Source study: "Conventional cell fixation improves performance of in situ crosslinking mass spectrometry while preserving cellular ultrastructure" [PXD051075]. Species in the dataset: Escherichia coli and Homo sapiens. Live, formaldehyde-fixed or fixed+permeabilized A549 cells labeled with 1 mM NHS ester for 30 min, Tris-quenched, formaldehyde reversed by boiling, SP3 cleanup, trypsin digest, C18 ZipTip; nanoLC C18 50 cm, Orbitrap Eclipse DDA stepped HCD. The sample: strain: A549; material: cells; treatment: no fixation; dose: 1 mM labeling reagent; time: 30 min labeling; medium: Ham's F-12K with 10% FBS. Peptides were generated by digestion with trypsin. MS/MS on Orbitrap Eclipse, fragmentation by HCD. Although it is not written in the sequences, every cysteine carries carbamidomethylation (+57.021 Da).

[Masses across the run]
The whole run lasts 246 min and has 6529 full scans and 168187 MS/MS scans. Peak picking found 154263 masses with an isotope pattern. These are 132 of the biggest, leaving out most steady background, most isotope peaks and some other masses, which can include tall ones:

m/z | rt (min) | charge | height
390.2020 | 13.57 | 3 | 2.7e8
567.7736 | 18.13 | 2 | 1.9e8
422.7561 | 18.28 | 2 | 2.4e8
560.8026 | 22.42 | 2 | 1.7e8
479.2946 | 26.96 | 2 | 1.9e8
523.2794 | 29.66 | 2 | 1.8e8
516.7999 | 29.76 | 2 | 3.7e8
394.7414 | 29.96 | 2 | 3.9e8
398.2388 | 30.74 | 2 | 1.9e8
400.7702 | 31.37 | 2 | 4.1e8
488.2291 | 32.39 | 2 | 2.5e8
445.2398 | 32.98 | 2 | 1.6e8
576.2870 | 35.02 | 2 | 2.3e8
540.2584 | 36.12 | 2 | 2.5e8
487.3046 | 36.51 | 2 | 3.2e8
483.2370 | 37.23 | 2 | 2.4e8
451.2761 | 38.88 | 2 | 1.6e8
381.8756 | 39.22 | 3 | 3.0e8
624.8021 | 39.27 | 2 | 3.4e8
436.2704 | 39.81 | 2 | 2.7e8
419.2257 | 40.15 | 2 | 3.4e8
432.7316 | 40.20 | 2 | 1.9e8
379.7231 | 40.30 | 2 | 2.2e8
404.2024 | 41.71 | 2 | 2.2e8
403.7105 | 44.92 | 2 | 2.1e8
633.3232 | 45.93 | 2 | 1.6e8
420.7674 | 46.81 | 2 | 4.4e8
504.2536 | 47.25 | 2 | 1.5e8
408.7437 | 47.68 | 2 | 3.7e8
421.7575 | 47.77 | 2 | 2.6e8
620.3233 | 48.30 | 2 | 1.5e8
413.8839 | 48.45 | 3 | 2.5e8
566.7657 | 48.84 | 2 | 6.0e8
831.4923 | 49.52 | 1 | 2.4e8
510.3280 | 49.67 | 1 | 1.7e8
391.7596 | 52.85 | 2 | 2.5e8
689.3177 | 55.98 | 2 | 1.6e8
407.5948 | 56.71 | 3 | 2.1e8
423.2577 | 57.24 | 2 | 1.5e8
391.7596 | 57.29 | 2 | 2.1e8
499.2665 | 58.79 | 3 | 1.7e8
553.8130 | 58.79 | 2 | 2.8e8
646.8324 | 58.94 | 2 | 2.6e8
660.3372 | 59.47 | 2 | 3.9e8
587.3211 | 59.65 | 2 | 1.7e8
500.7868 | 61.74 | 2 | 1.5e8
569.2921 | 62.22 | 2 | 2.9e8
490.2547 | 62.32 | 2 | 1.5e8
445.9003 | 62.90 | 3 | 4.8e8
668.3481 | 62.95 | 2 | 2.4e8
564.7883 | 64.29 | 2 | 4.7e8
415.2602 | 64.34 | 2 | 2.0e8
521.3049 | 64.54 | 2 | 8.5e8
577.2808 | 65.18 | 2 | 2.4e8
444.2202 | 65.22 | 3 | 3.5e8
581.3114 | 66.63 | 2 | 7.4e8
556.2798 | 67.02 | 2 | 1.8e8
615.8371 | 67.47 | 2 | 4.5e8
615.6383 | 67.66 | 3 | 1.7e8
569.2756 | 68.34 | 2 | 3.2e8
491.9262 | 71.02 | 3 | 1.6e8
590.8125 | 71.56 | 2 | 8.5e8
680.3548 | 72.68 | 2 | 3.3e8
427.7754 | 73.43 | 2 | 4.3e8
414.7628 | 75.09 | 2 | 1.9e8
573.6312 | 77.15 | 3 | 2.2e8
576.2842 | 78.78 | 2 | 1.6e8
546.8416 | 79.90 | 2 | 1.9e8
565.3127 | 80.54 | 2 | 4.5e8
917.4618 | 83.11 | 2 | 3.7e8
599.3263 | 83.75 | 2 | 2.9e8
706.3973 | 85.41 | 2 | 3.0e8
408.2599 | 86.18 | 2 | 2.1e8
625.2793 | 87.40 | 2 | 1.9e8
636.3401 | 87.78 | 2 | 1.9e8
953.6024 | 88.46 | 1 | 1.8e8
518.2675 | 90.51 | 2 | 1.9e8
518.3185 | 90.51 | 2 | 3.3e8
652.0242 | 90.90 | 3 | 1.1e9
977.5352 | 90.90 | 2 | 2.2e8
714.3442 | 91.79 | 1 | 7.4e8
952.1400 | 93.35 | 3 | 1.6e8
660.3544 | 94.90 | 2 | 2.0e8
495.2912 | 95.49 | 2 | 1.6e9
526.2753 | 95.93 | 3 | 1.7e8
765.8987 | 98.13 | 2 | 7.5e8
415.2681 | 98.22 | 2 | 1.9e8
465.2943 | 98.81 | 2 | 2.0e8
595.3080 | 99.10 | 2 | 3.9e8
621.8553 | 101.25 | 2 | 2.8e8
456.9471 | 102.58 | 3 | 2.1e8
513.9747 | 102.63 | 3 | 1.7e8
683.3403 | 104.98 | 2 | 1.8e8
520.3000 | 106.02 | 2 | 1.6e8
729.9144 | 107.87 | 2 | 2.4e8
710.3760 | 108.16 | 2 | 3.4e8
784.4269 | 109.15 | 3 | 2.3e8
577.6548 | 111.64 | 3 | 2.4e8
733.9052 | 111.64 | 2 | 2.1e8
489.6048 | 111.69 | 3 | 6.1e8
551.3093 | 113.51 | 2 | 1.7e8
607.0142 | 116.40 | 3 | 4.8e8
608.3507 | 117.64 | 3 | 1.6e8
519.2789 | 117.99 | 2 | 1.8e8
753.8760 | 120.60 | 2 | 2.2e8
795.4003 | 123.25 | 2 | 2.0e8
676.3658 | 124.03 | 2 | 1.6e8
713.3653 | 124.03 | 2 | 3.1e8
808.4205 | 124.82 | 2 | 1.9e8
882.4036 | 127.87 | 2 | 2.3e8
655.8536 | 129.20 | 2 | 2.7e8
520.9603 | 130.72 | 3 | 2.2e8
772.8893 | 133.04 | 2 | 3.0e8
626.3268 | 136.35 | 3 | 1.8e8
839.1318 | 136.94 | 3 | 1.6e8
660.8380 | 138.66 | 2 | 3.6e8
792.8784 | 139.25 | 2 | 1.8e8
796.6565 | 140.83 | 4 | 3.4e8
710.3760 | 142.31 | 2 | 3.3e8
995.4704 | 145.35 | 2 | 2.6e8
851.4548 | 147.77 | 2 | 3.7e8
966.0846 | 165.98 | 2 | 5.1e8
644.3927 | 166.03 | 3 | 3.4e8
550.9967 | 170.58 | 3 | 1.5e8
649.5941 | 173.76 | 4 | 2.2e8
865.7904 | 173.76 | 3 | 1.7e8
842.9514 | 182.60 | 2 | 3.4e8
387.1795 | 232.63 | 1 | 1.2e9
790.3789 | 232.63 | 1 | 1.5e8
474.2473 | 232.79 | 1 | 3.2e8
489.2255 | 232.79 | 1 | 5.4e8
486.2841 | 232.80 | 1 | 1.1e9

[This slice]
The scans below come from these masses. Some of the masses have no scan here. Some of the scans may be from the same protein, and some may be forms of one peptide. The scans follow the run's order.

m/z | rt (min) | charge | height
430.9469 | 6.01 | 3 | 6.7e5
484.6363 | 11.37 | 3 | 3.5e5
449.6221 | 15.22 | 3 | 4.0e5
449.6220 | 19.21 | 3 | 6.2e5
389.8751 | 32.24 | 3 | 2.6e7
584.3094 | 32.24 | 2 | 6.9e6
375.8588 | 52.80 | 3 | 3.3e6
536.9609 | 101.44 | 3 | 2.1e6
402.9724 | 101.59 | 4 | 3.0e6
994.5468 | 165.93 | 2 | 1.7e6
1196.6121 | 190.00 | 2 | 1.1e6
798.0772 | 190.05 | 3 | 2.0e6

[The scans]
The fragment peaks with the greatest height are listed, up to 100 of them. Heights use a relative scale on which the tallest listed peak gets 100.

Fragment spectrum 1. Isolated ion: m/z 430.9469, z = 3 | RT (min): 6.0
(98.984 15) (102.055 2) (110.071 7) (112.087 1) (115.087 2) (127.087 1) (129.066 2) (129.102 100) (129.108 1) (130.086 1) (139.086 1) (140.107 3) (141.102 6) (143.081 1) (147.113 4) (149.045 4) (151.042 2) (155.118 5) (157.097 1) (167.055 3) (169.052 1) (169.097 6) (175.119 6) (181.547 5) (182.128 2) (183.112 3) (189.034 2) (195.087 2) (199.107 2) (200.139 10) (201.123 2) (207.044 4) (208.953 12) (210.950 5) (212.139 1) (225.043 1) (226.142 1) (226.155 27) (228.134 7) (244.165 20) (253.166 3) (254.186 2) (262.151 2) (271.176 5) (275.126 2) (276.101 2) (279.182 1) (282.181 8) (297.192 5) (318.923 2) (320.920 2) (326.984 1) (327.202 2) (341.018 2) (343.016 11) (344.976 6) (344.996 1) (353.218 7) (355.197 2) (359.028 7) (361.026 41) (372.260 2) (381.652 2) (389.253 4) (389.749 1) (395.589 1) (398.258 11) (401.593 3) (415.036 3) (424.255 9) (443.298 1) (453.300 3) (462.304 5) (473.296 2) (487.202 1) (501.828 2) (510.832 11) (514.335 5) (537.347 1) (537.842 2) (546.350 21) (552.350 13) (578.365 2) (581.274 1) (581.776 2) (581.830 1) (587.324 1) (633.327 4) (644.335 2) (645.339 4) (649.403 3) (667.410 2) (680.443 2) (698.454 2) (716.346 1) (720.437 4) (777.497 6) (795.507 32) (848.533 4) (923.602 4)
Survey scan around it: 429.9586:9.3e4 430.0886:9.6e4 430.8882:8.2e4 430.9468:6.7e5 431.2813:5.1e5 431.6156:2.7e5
Labelled peaks: 147.113: y(1) +K; 244.165: y(2) +P; 372.260: y(3) +K; 443.298: y(4) +A; 514.335: y(5) +A; 698.454: y(6) +K(prop); 795.507: y(7) +P; 398.258: y(7)^2; 923.602: y(8) +K; 462.304: y(8)^2; 510.832: y(9)^2 +P; 546.350: y(10)^2 +A; 200.139: b(2) +AK; 271.176: b(3) +A; 297.192: b(6)^2 +PKP; 777.497: b(7) +K(prop); 389.253: b(7)^2; 848.533: b(8) +A; 129.102: y(1)-H2O; 130.086: y(1)-NH3; 226.155: y(2)-H2O; 389.749: y(7)-NH3^2; 537.842: y(10)-NH3^2; 182.128: b(2)-H2O; 183.112: b(2)-NH3; 253.166: b(3)-H2O; 127.087: b(3)-H2O^2; 327.202: int K(prop)AA; 353.218: int PK(prop)A; 424.255: int PK(prop)AA; 552.350: int PK(prop)AAK; 578.365: int PKPK(prop)A; 649.403: int PKPK(prop)AA
Possible peptides:
#1 AKAPKPK(prop)AAKPK, 90%

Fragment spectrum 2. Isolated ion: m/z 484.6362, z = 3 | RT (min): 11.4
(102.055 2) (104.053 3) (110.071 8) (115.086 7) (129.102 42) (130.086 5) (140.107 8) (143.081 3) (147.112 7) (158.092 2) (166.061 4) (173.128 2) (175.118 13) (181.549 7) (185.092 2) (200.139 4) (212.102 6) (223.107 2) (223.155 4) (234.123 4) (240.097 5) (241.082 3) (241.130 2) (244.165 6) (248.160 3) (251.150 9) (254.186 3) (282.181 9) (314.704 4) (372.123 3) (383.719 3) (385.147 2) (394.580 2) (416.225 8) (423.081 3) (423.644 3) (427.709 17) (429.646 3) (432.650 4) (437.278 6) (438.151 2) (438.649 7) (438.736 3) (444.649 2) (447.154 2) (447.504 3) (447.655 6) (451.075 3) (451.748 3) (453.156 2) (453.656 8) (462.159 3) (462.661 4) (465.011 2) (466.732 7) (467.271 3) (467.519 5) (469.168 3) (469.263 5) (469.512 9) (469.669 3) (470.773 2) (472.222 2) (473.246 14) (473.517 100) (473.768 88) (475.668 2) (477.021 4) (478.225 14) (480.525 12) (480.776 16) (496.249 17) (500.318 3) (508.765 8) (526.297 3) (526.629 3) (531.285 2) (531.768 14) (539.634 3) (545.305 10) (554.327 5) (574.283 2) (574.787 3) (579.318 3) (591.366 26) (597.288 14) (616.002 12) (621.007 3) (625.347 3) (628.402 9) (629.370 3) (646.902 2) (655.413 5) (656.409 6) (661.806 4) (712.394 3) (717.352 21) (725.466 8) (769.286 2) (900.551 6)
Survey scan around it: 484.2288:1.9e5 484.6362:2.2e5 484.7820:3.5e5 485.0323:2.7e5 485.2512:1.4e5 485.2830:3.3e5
Labelled peaks: 147.112: y(1) +K; 248.160: y(2) +T; 628.402: y(5) +PK(prop)V; 314.704: y(5)^2; 900.551: y(8) +SGK; 591.366: y(10)^2 +PK(prop); 394.580: y(10)^3; 655.413: y(11)^2 +K; 437.278: y(11)^3; 143.081: b(2) +AA; 129.102: y(1)-H2O; 130.086: y(1)-NH3; 646.902: y(11)-NH3^2; 115.086: a(2)
Possible peptides:
#1 AAKPK(prop)SGKPK(prop)VTK, 30%
#2 AAKPKSGK(prop)PK(prop)VTK, 5%
The peaks do not settle the modification site.

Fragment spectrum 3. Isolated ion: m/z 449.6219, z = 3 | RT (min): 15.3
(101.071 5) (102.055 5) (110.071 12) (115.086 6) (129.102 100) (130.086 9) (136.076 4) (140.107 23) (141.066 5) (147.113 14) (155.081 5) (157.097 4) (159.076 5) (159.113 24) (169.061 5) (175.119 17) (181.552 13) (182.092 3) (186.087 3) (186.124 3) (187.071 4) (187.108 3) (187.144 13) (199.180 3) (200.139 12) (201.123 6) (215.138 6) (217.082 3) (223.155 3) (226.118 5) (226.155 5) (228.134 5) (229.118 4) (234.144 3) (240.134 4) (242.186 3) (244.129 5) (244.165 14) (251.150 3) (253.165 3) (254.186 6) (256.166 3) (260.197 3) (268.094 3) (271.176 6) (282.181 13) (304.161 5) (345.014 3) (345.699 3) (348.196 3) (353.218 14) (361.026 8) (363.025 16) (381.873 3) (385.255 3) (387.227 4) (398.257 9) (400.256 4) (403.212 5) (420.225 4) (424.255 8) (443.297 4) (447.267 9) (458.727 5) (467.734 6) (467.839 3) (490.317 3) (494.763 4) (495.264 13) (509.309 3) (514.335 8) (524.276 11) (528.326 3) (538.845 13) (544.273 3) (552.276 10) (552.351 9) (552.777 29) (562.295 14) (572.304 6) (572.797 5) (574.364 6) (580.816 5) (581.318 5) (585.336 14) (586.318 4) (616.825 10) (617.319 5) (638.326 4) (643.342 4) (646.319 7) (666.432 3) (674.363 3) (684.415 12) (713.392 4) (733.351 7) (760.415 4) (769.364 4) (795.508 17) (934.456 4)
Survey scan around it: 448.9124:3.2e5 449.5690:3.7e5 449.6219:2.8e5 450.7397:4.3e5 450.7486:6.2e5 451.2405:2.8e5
Relative to scan 1, the neutral mass is about 56.02 Da heavier. The peaks in common include scan 1's b(2), b(3), y(1), y(2), y(4), y(5), y(7) and y(7)^2. Shifted by that mass, divided by the ion's charge: scan 1's y(8)^2 to 490.317, y(9)^2 to 538.845, y(10)^2 to 574.364.
Labelled peaks: 147.113: y(1) +K; 244.165: y(2) +P; 443.297: y(4) +AK; 514.335: y(5) +A; 795.508: y(7) +PK(prop); 398.257: y(7)^2; 490.317: y(8)^2 +K(prop); 538.845: y(9)^2 +P; 574.364: y(10)^2 +A; 200.139: b(2) +AK; 271.176: b(3) +A; 552.351: b(5) +PK(prop); 129.102: y(1)-H2O; 130.086: y(1)-NH3; 226.155: y(2)-H2O; 253.165: b(3)-H2O
Possible peptides:
#1 AKAPK(prop)PK(prop)AAKPK, 85%

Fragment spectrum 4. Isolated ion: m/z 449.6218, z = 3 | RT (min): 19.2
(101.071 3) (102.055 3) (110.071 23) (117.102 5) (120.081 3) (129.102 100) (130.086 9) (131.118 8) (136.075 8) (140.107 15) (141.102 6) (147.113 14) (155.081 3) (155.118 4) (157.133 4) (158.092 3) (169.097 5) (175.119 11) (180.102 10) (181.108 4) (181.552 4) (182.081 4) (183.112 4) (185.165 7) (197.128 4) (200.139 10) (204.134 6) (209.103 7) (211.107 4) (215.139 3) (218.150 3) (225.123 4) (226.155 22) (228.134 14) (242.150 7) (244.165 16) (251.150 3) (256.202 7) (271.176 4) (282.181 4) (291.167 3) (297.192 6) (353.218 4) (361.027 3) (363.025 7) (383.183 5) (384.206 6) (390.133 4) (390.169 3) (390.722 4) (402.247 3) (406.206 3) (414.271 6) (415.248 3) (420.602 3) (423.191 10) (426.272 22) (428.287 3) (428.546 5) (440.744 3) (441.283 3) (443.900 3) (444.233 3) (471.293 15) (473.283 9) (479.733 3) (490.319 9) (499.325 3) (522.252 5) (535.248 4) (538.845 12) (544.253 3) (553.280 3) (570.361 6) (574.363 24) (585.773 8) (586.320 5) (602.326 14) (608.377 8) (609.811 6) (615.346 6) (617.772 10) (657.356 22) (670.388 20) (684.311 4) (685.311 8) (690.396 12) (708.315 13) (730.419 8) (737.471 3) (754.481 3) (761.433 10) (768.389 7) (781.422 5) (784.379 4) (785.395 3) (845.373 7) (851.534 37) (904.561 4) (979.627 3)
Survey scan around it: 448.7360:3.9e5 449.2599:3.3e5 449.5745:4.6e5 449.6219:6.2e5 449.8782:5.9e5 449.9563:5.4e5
The same precursor as scan 3, but 4 min later. A modification may sit on another residue here, which would move the fragments between the two sites. Shared peaks include that scan's b(2), b(3), y(1), y(2), y(8)^2, y(9)^2 and y(10)^2.
Labelled peaks: 147.113: y(1) +K; 244.165: y(2) +P; 428.287: y(3) +K(prop); 499.325: y(4) +A; 570.361: y(5) +A; 754.481: y(6) +K(prop); 851.534: y(7) +P; 426.272: y(7)^2; 979.627: y(8) +K; 490.319: y(8)^2; 538.845: y(9)^2 +P; 574.363: y(10)^2 +A; 200.139: b(2) +AK; 271.176: b(3) +A; 297.192: b(6)^2 +PKP; 129.102: y(1)-H2O; 130.086: y(1)-NH3; 226.155: y(2)-H2O; 183.112: b(2)-NH3; 353.218: int PK(prop)A; 608.377: int PK(prop)AAK(prop)
Possible peptides:
#1 AKAPKPK(prop)AAK(prop)PK, 90%

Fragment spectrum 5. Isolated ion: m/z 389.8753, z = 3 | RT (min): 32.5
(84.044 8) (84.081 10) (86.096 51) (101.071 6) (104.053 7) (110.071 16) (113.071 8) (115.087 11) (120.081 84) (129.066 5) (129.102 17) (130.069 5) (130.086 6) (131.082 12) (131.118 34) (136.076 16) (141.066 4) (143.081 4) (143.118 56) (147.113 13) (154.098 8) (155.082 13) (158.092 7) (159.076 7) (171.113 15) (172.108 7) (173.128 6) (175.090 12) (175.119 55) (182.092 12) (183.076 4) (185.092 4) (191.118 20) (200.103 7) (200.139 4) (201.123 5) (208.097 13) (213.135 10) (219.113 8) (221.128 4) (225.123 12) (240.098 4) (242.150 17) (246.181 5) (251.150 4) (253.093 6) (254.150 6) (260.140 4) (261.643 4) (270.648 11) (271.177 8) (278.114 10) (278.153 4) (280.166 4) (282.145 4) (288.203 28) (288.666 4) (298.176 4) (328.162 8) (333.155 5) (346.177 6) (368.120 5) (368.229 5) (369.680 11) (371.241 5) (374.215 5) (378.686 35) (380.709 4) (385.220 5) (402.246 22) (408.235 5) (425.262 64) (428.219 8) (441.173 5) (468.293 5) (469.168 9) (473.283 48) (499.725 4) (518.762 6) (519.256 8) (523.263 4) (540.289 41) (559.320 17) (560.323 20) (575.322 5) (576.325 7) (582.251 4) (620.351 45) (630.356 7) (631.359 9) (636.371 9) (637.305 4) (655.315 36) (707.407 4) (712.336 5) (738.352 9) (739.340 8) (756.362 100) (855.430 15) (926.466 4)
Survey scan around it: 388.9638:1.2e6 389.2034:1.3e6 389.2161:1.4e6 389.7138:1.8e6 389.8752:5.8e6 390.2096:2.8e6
Labelled peaks: 175.119: y(1) +R; 288.203: y(2) +I; 425.262: y(3) +H; 213.135: y(3)^2; 540.289: y(4) +D; 270.648: y(4)^2; 655.315: y(5) +D; 328.162: y(5)^2; 756.362: y(6) +T; 378.686: y(6)^2; 855.430: y(7) +V; 428.219: y(7)^2; 926.466: y(8) +A; 242.150: b(2) +LQ; 158.092: y(1)-NH3; 271.177: y(2)-NH3; 408.235: y(3)-NH3; 523.263: y(4)-NH3; 261.643: y(4)-H2O^2; 637.305: y(5)-H2O; 738.352: y(6)-H2O; 739.340: y(6)-NH3; 369.680: y(6)-H2O^2; 518.762: y(9)-H2O^2; 519.256: y(9)-NH3^2; 225.123: b(2)-NH3; 143.118: int AV-CO; 171.113: int AV; 172.108: int QA-CO; 173.128: int VT-CO; 200.103: int QA; 201.123: int VT; 251.150: int HI; 253.093: int DH; 368.120: int DDH; 469.168: int TDDH; 84.044: immonium Q-NH3; 86.096: immonium L/I; 101.071: immonium Q; 110.071: immonium H
Possible peptides:
#1 LQAVTDDHIR, 99%

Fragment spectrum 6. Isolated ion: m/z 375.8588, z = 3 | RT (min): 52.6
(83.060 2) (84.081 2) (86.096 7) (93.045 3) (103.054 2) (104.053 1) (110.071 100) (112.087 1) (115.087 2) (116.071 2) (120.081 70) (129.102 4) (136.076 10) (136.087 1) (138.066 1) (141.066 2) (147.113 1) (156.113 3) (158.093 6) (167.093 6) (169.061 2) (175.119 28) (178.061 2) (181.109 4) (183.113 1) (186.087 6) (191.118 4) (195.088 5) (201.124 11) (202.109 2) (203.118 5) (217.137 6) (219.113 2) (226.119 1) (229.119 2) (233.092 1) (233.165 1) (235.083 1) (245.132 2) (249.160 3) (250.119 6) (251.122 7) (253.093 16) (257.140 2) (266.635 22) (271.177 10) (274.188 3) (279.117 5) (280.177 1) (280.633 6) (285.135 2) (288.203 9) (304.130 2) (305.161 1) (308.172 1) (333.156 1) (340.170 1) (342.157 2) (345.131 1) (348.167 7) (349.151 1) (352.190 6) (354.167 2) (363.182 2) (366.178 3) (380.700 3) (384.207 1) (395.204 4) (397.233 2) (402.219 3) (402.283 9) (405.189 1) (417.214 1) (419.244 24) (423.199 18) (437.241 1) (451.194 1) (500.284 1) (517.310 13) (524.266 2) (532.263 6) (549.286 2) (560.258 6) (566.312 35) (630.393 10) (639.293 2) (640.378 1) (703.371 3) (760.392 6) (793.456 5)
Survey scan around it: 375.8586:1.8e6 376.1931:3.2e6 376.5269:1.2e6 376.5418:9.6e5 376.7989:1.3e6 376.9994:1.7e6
Labelled peaks: 175.119: y(1) +R; 288.203: y(2) +L; 419.244: y(3) +M; 566.312: y(4) +F; 703.371: y(5) +H; 352.190: y(5)^2; 760.392: y(6) +G; 380.700: y(6)^2; 437.241: y(7)^2 +L; 253.093: b(2) +HD; 366.178: b(3) +L; 423.199: b(4) +G; 560.258: b(5) +H; 280.633: b(5)^2; 354.167: b(6)^2 +F; 158.093: y(1)-NH3; 271.177: y(2)-NH3; 402.219: y(3)-NH3; 549.286: y(4)-NH3; 235.083: b(2)-H2O; 348.167: b(3)-H2O; 405.189: b(4)-H2O; 395.204: a(4); 532.263: a(5); 167.093: int GH-CO; 195.088: int GH; 201.124: int DL-CO; 217.137: int ML-CO; 229.119: int DL; 245.132: int ML; 251.122: int FM-CO; 257.140: int HF-CO; 279.117: int FM; 285.135: int HF; 308.172: int LGH; 342.157: int GHF; 86.096: immonium L/I; 104.053: immonium M; 110.071: immonium H; 112.087: immonium R-NH3; 120.081: immonium F
Possible peptides:
#1 HDLGHFMLR, 99%
Further peaks fit a co-eluting peptide: FANYIDKVR (3+), giving 219.113: b(2); 274.188: y(2); 333.156: b(3); 402.283: y(3); 517.310: y(4); 630.393: y(5); 793.456: y(6)

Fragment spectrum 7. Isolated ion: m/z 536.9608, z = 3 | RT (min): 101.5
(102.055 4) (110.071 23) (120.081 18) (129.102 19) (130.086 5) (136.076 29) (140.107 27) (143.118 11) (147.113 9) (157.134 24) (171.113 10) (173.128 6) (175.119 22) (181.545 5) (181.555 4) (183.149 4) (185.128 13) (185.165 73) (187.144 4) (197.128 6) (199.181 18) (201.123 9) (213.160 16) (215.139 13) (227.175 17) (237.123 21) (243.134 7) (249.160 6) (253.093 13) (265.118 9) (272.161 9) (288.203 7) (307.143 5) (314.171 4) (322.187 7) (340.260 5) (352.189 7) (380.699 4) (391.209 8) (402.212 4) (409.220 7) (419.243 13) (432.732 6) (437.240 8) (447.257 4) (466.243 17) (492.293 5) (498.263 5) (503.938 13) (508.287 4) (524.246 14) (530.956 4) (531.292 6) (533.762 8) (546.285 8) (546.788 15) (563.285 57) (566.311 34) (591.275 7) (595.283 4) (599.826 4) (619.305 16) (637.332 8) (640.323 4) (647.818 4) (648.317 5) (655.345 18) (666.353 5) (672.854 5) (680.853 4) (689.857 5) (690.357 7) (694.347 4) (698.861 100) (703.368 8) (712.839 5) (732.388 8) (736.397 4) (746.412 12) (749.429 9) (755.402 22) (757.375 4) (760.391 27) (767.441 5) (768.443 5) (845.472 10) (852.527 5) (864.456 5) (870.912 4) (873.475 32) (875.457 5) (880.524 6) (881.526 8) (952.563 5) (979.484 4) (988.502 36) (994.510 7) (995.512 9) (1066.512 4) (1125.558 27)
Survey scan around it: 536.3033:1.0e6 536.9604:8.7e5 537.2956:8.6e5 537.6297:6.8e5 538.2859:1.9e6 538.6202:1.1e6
Compared with scan 6, the neutral mass is about 483.31 Da heavier. The peaks in common include scan 6's y(2), y(3), y(4), y(5), y(5)^2, y(6), y(6)^2 and y(7)^2. Shifted by that mass: scan 6's b(2) to 736.397 (b(6) here).
Labelled peaks: 175.119: y(1) +R; 288.203: y(2) +L; 419.243: y(3) +M; 566.311: y(4) +F; 703.368: y(5) +H; 352.189: y(5)^2; 760.391: y(6) +G; 380.699: y(6)^2; 873.475: y(7) +L; 437.240: y(7)^2; 988.502: y(8) +D; 1125.558: y(9) +H; 563.285: y(9)^2; 655.345: y(10)^2 +K(prop); 698.861: y(11)^2 +S; 466.243: y(11)^3; 755.402: y(12)^2 +I; 503.938: y(12)^3; 213.160: b(2) +VI; 736.397: b(6); 402.212: y(3)-NH3; 689.857: y(11)-H2O^2; 185.165: a(2); 530.956: prec-H2O^3; 143.118: int LG-CO; 171.113: int LG; 173.128: int IS-CO; 201.123: int IS; 253.093: int HD; 272.161: int SK(prop); 322.187: int K(prop)H; 391.209: int SK(prop)H-H2O; 409.220: int SK(prop)H; 524.246: int SK(prop)HD; 110.071: immonium H; 120.081: immonium F; 531.292: prec-H2O^3 13C; 690.357: y(11)-H2O^2 13C
Possible peptides:
#1 VISK(prop)HDLGHFMLR, 90%

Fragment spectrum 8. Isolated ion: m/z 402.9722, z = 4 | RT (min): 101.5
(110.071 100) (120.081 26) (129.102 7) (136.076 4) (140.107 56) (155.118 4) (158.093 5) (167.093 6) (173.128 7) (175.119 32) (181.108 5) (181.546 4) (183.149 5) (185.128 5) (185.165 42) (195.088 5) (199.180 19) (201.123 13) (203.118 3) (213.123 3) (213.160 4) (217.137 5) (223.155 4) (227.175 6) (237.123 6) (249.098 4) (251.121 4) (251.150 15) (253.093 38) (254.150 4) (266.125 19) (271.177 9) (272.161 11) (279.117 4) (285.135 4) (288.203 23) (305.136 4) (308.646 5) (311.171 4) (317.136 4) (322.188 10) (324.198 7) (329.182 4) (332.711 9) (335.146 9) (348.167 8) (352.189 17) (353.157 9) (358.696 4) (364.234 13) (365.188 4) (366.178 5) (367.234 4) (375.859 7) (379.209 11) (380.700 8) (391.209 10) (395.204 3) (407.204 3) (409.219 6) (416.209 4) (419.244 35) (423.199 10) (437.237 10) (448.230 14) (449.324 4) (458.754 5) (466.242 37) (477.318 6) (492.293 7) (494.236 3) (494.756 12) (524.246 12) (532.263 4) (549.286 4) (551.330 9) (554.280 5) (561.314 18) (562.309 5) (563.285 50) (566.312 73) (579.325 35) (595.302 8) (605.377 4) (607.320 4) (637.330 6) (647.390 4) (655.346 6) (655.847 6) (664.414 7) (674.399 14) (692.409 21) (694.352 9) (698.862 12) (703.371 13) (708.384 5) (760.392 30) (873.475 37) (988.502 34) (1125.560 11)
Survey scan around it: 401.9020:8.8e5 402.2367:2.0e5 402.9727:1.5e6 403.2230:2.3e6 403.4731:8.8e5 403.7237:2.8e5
Same neutral mass as scan 7, in a different charge state and at about the same time. Recurring here: that scan's y(7), y(7)^2, y(8), y(9), y(9)^2, y(10)^2, y(11)^2 and y(11)^3.
Labelled peaks: 175.119: y(1) +R; 288.203: y(2) +L; 419.244: y(3) +M; 566.312: y(4) +F; 703.371: y(5) +H; 352.189: y(5)^2; 760.392: y(6) +G; 380.700: y(6)^2; 873.475: y(7) +L; 437.237: y(7)^2; 988.502: y(8) +D; 494.756: y(8)^2; 1125.560: y(9) +H; 563.285: y(9)^2; 375.859: y(9)^3; 655.346: y(10)^2 +K(prop); 698.862: y(11)^2 +S; 466.242: y(11)^3; 213.160: b(2) +VI; 158.093: y(1)-NH3; 271.177: y(2)-NH3; 549.286: y(4)-NH3; 554.280: y(9)-H2O^2; 185.165: a(2); 167.093: int GH-CO; 173.128: int IS-CO; 195.088: int GH; 201.123: int IS; 251.121: int FM-CO; 253.093: int HD; 254.150: int SK(prop)-H2O; 272.161: int SK(prop); 279.117: int FM; 285.135: int HF; 322.188: int K(prop)H; 366.178: int HDL; 391.209: int SK(prop)H-H2O; 409.219: int SK(prop)H; 423.199: int HDLG; 524.246: int SK(prop)HD; 110.071: immonium H; 120.081: immonium F; 655.847: y(10)^2 13C
Possible peptides:
#1 VISK(prop)HDLGHFMLR, 90%

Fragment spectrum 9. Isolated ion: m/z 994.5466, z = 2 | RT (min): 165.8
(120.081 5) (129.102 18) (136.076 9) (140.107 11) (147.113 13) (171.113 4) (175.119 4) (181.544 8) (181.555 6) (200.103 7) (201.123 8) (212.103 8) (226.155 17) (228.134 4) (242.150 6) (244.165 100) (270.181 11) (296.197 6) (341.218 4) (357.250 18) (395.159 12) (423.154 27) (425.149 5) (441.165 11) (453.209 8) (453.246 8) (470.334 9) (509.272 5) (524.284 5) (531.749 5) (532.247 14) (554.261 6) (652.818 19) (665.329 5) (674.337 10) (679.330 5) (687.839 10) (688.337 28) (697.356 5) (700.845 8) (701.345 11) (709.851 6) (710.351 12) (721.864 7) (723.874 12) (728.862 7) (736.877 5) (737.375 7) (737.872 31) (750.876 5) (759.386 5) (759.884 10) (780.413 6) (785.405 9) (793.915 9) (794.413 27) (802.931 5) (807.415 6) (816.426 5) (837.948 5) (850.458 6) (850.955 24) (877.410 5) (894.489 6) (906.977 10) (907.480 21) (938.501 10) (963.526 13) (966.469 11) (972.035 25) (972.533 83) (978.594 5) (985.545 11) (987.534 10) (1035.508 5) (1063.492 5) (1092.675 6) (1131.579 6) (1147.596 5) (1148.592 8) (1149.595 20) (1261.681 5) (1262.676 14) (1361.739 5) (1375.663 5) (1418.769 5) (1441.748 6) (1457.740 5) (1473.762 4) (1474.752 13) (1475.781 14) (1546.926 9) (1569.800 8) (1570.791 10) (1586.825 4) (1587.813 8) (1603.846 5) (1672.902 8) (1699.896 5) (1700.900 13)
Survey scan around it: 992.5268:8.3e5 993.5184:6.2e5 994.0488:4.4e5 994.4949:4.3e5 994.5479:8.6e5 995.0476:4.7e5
Labelled peaks: none
Possible peptides: unassigned

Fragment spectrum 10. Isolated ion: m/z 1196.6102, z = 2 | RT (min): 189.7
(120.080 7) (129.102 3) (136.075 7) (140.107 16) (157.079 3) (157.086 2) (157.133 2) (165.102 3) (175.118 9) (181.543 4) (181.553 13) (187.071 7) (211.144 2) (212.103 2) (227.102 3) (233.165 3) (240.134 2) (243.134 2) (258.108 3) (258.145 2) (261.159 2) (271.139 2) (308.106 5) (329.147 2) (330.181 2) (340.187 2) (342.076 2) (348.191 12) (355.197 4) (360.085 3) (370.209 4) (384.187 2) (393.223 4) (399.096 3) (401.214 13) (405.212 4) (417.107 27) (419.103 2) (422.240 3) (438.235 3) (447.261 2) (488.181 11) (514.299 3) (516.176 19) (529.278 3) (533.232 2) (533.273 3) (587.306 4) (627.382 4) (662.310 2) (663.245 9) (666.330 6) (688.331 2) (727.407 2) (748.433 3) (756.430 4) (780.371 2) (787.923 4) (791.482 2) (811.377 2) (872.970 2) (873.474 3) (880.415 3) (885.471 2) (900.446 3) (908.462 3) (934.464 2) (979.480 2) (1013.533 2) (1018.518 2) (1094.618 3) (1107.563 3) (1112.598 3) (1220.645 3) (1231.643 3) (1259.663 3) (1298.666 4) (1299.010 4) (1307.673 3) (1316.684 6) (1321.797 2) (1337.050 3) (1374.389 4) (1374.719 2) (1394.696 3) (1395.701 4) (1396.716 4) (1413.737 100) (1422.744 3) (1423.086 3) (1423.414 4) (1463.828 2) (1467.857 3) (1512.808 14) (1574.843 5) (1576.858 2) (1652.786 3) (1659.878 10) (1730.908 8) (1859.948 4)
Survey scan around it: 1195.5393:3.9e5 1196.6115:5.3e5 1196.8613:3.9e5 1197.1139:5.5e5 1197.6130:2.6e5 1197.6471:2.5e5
Labelled peaks: 175.118: y(1) +R; 401.214: y(3) +PE; 514.299: y(4) +L; 627.382: y(5) +L; 756.430: y(6) +E; 885.471: y(7) +E; 1112.598: y(9) +NI; 1259.663: y(10) +F; 1316.684: y(11) +G; 1413.737: y(12) +P; 1512.808: y(13) +V; 1659.878: y(14) +F; 1730.908: y(15) +A; 1859.948: y(16) +E; 348.191: b(2) +YK(prop); 405.212: b(3) +G; 533.273: b(4) +Q; 662.310: b(5) +E; 880.415: b(7) +AF; 979.480: b(8) +V; 384.187: y(3)-NH3; 1298.666: y(11)-H2O; 1396.716: y(12)-NH3; 330.181: b(2)-H2O; 211.144: int LP; 227.102: int PE; 243.134: int IE; 258.108: int QE; 329.147: int QEA; 340.187: int LPE; 370.209: int K(prop)GQ; 529.278: int PGFNI; 120.080: immonium F; 136.075: immonium Y
Possible peptides:
#1 YK(prop)GQEAFVPGFNIEELLPER, 90%

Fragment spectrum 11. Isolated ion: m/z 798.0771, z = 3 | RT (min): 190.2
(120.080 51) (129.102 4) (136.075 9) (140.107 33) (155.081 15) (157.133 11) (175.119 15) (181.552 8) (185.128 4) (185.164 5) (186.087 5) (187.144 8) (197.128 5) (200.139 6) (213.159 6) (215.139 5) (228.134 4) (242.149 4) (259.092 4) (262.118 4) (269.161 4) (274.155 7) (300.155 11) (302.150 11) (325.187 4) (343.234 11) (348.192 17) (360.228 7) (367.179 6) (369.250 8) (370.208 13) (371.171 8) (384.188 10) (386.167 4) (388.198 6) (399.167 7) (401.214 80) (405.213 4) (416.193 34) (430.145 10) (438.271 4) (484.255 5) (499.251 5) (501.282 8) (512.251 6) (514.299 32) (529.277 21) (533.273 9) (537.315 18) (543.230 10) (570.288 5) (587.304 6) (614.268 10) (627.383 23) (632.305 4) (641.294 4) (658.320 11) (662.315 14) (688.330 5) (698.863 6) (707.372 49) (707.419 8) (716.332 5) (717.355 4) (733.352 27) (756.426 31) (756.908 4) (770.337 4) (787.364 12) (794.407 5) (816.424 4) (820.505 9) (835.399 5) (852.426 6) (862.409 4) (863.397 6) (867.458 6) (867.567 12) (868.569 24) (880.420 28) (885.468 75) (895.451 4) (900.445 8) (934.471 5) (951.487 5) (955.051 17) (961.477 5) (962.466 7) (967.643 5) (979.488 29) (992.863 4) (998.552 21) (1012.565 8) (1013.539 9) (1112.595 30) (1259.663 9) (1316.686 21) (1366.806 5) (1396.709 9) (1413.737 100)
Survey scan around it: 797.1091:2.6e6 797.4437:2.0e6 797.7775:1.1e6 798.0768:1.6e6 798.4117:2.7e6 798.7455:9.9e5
Same neutral mass as scan 10, in a different charge state and at about the same time. Recurring here: that scan's y(4), y(5), y(6), y(7), y(9), y(10), y(11) and y(12).
Labelled peaks: 175.119: y(1) +R; 401.214: y(3) +PE; 514.299: y(4) +L; 627.383: y(5) +L; 756.426: y(6) +E; 885.468: y(7) +E; 998.552: y(8) +I; 1112.595: y(9) +N; 1259.663: y(10) +F; 1316.686: y(11) +G; 1413.737: y(12) +P; 707.372: y(12)^2; 756.908: y(13)^2 +V; 348.192: b(2) +YK(prop); 405.213: b(3) +G; 533.273: b(4) +Q; 662.315: b(5) +E; 733.352: b(6) +A; 367.179: b(6)^2; 880.420: b(7) +F; 979.488: b(8) +V; 384.188: y(3)-NH3; 867.458: y(7)-H2O; 1396.709: y(12)-NH3; 698.863: y(12)-NH3^2; 716.332: b(6)-NH3; 862.409: b(7)-H2O; 863.397: b(7)-NH3; 961.477: b(8)-H2O; 962.466: b(8)-NH3; 632.305: b(11)-NH3^2; 852.426: a(7); 951.487: a(8); 155.081: int PG; 186.087: int GQ; 197.128: int VP; 200.139: int NI-CO; 228.134: int NI; 242.149: int K(prop)G; 259.092: int EE; 262.118: int FN; 302.150: int PGF; 370.208: int K(prop)GQ; 386.167: int GQEA; 416.193: int PGFN; 499.251: int K(prop)GQE; 529.277: int PGFNI; 658.320: int PGFNIE; 120.080: immonium F; 136.075: immonium Y
Possible peptides:
#1 YK(prop)GQEAFVPGFNIEELLPER, 90%

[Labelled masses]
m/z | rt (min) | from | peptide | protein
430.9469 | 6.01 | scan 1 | AKAPKPK(prop)AAKPK | H1-3
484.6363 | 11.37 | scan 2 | AAKPK(prop)SGKPK(prop)VTK (only a guess) | H1-3, if the peptide is right
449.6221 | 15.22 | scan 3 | AKAPK(prop)PK(prop)AAKPK | H1-3
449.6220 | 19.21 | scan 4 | AKAPKPK(prop)AAK(prop)PK | H1-3
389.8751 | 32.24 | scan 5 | LQAVTDDHIR | BLVRB
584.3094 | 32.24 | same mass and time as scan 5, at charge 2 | LQAVTDDHIR | BLVRB
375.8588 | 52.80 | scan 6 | HDLGHFMLR | BLVRB
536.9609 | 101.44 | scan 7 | VISK(prop)HDLGHFMLR | BLVRB
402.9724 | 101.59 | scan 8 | VISK(prop)HDLGHFMLR | BLVRB
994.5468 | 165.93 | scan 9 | unassigned | -
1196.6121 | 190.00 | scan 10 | YK(prop)GQEAFVPGFNIEELLPER | CA12
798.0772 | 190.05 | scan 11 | YK(prop)GQEAFVPGFNIEELLPER | CA12

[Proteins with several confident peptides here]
- Scans 5, 6, 7 and 8: 3 peptides of Flavin reductase (NADPH) (BLVRB, P30043). These scans cover residues 125-134 and 175-187 of its 206 residues.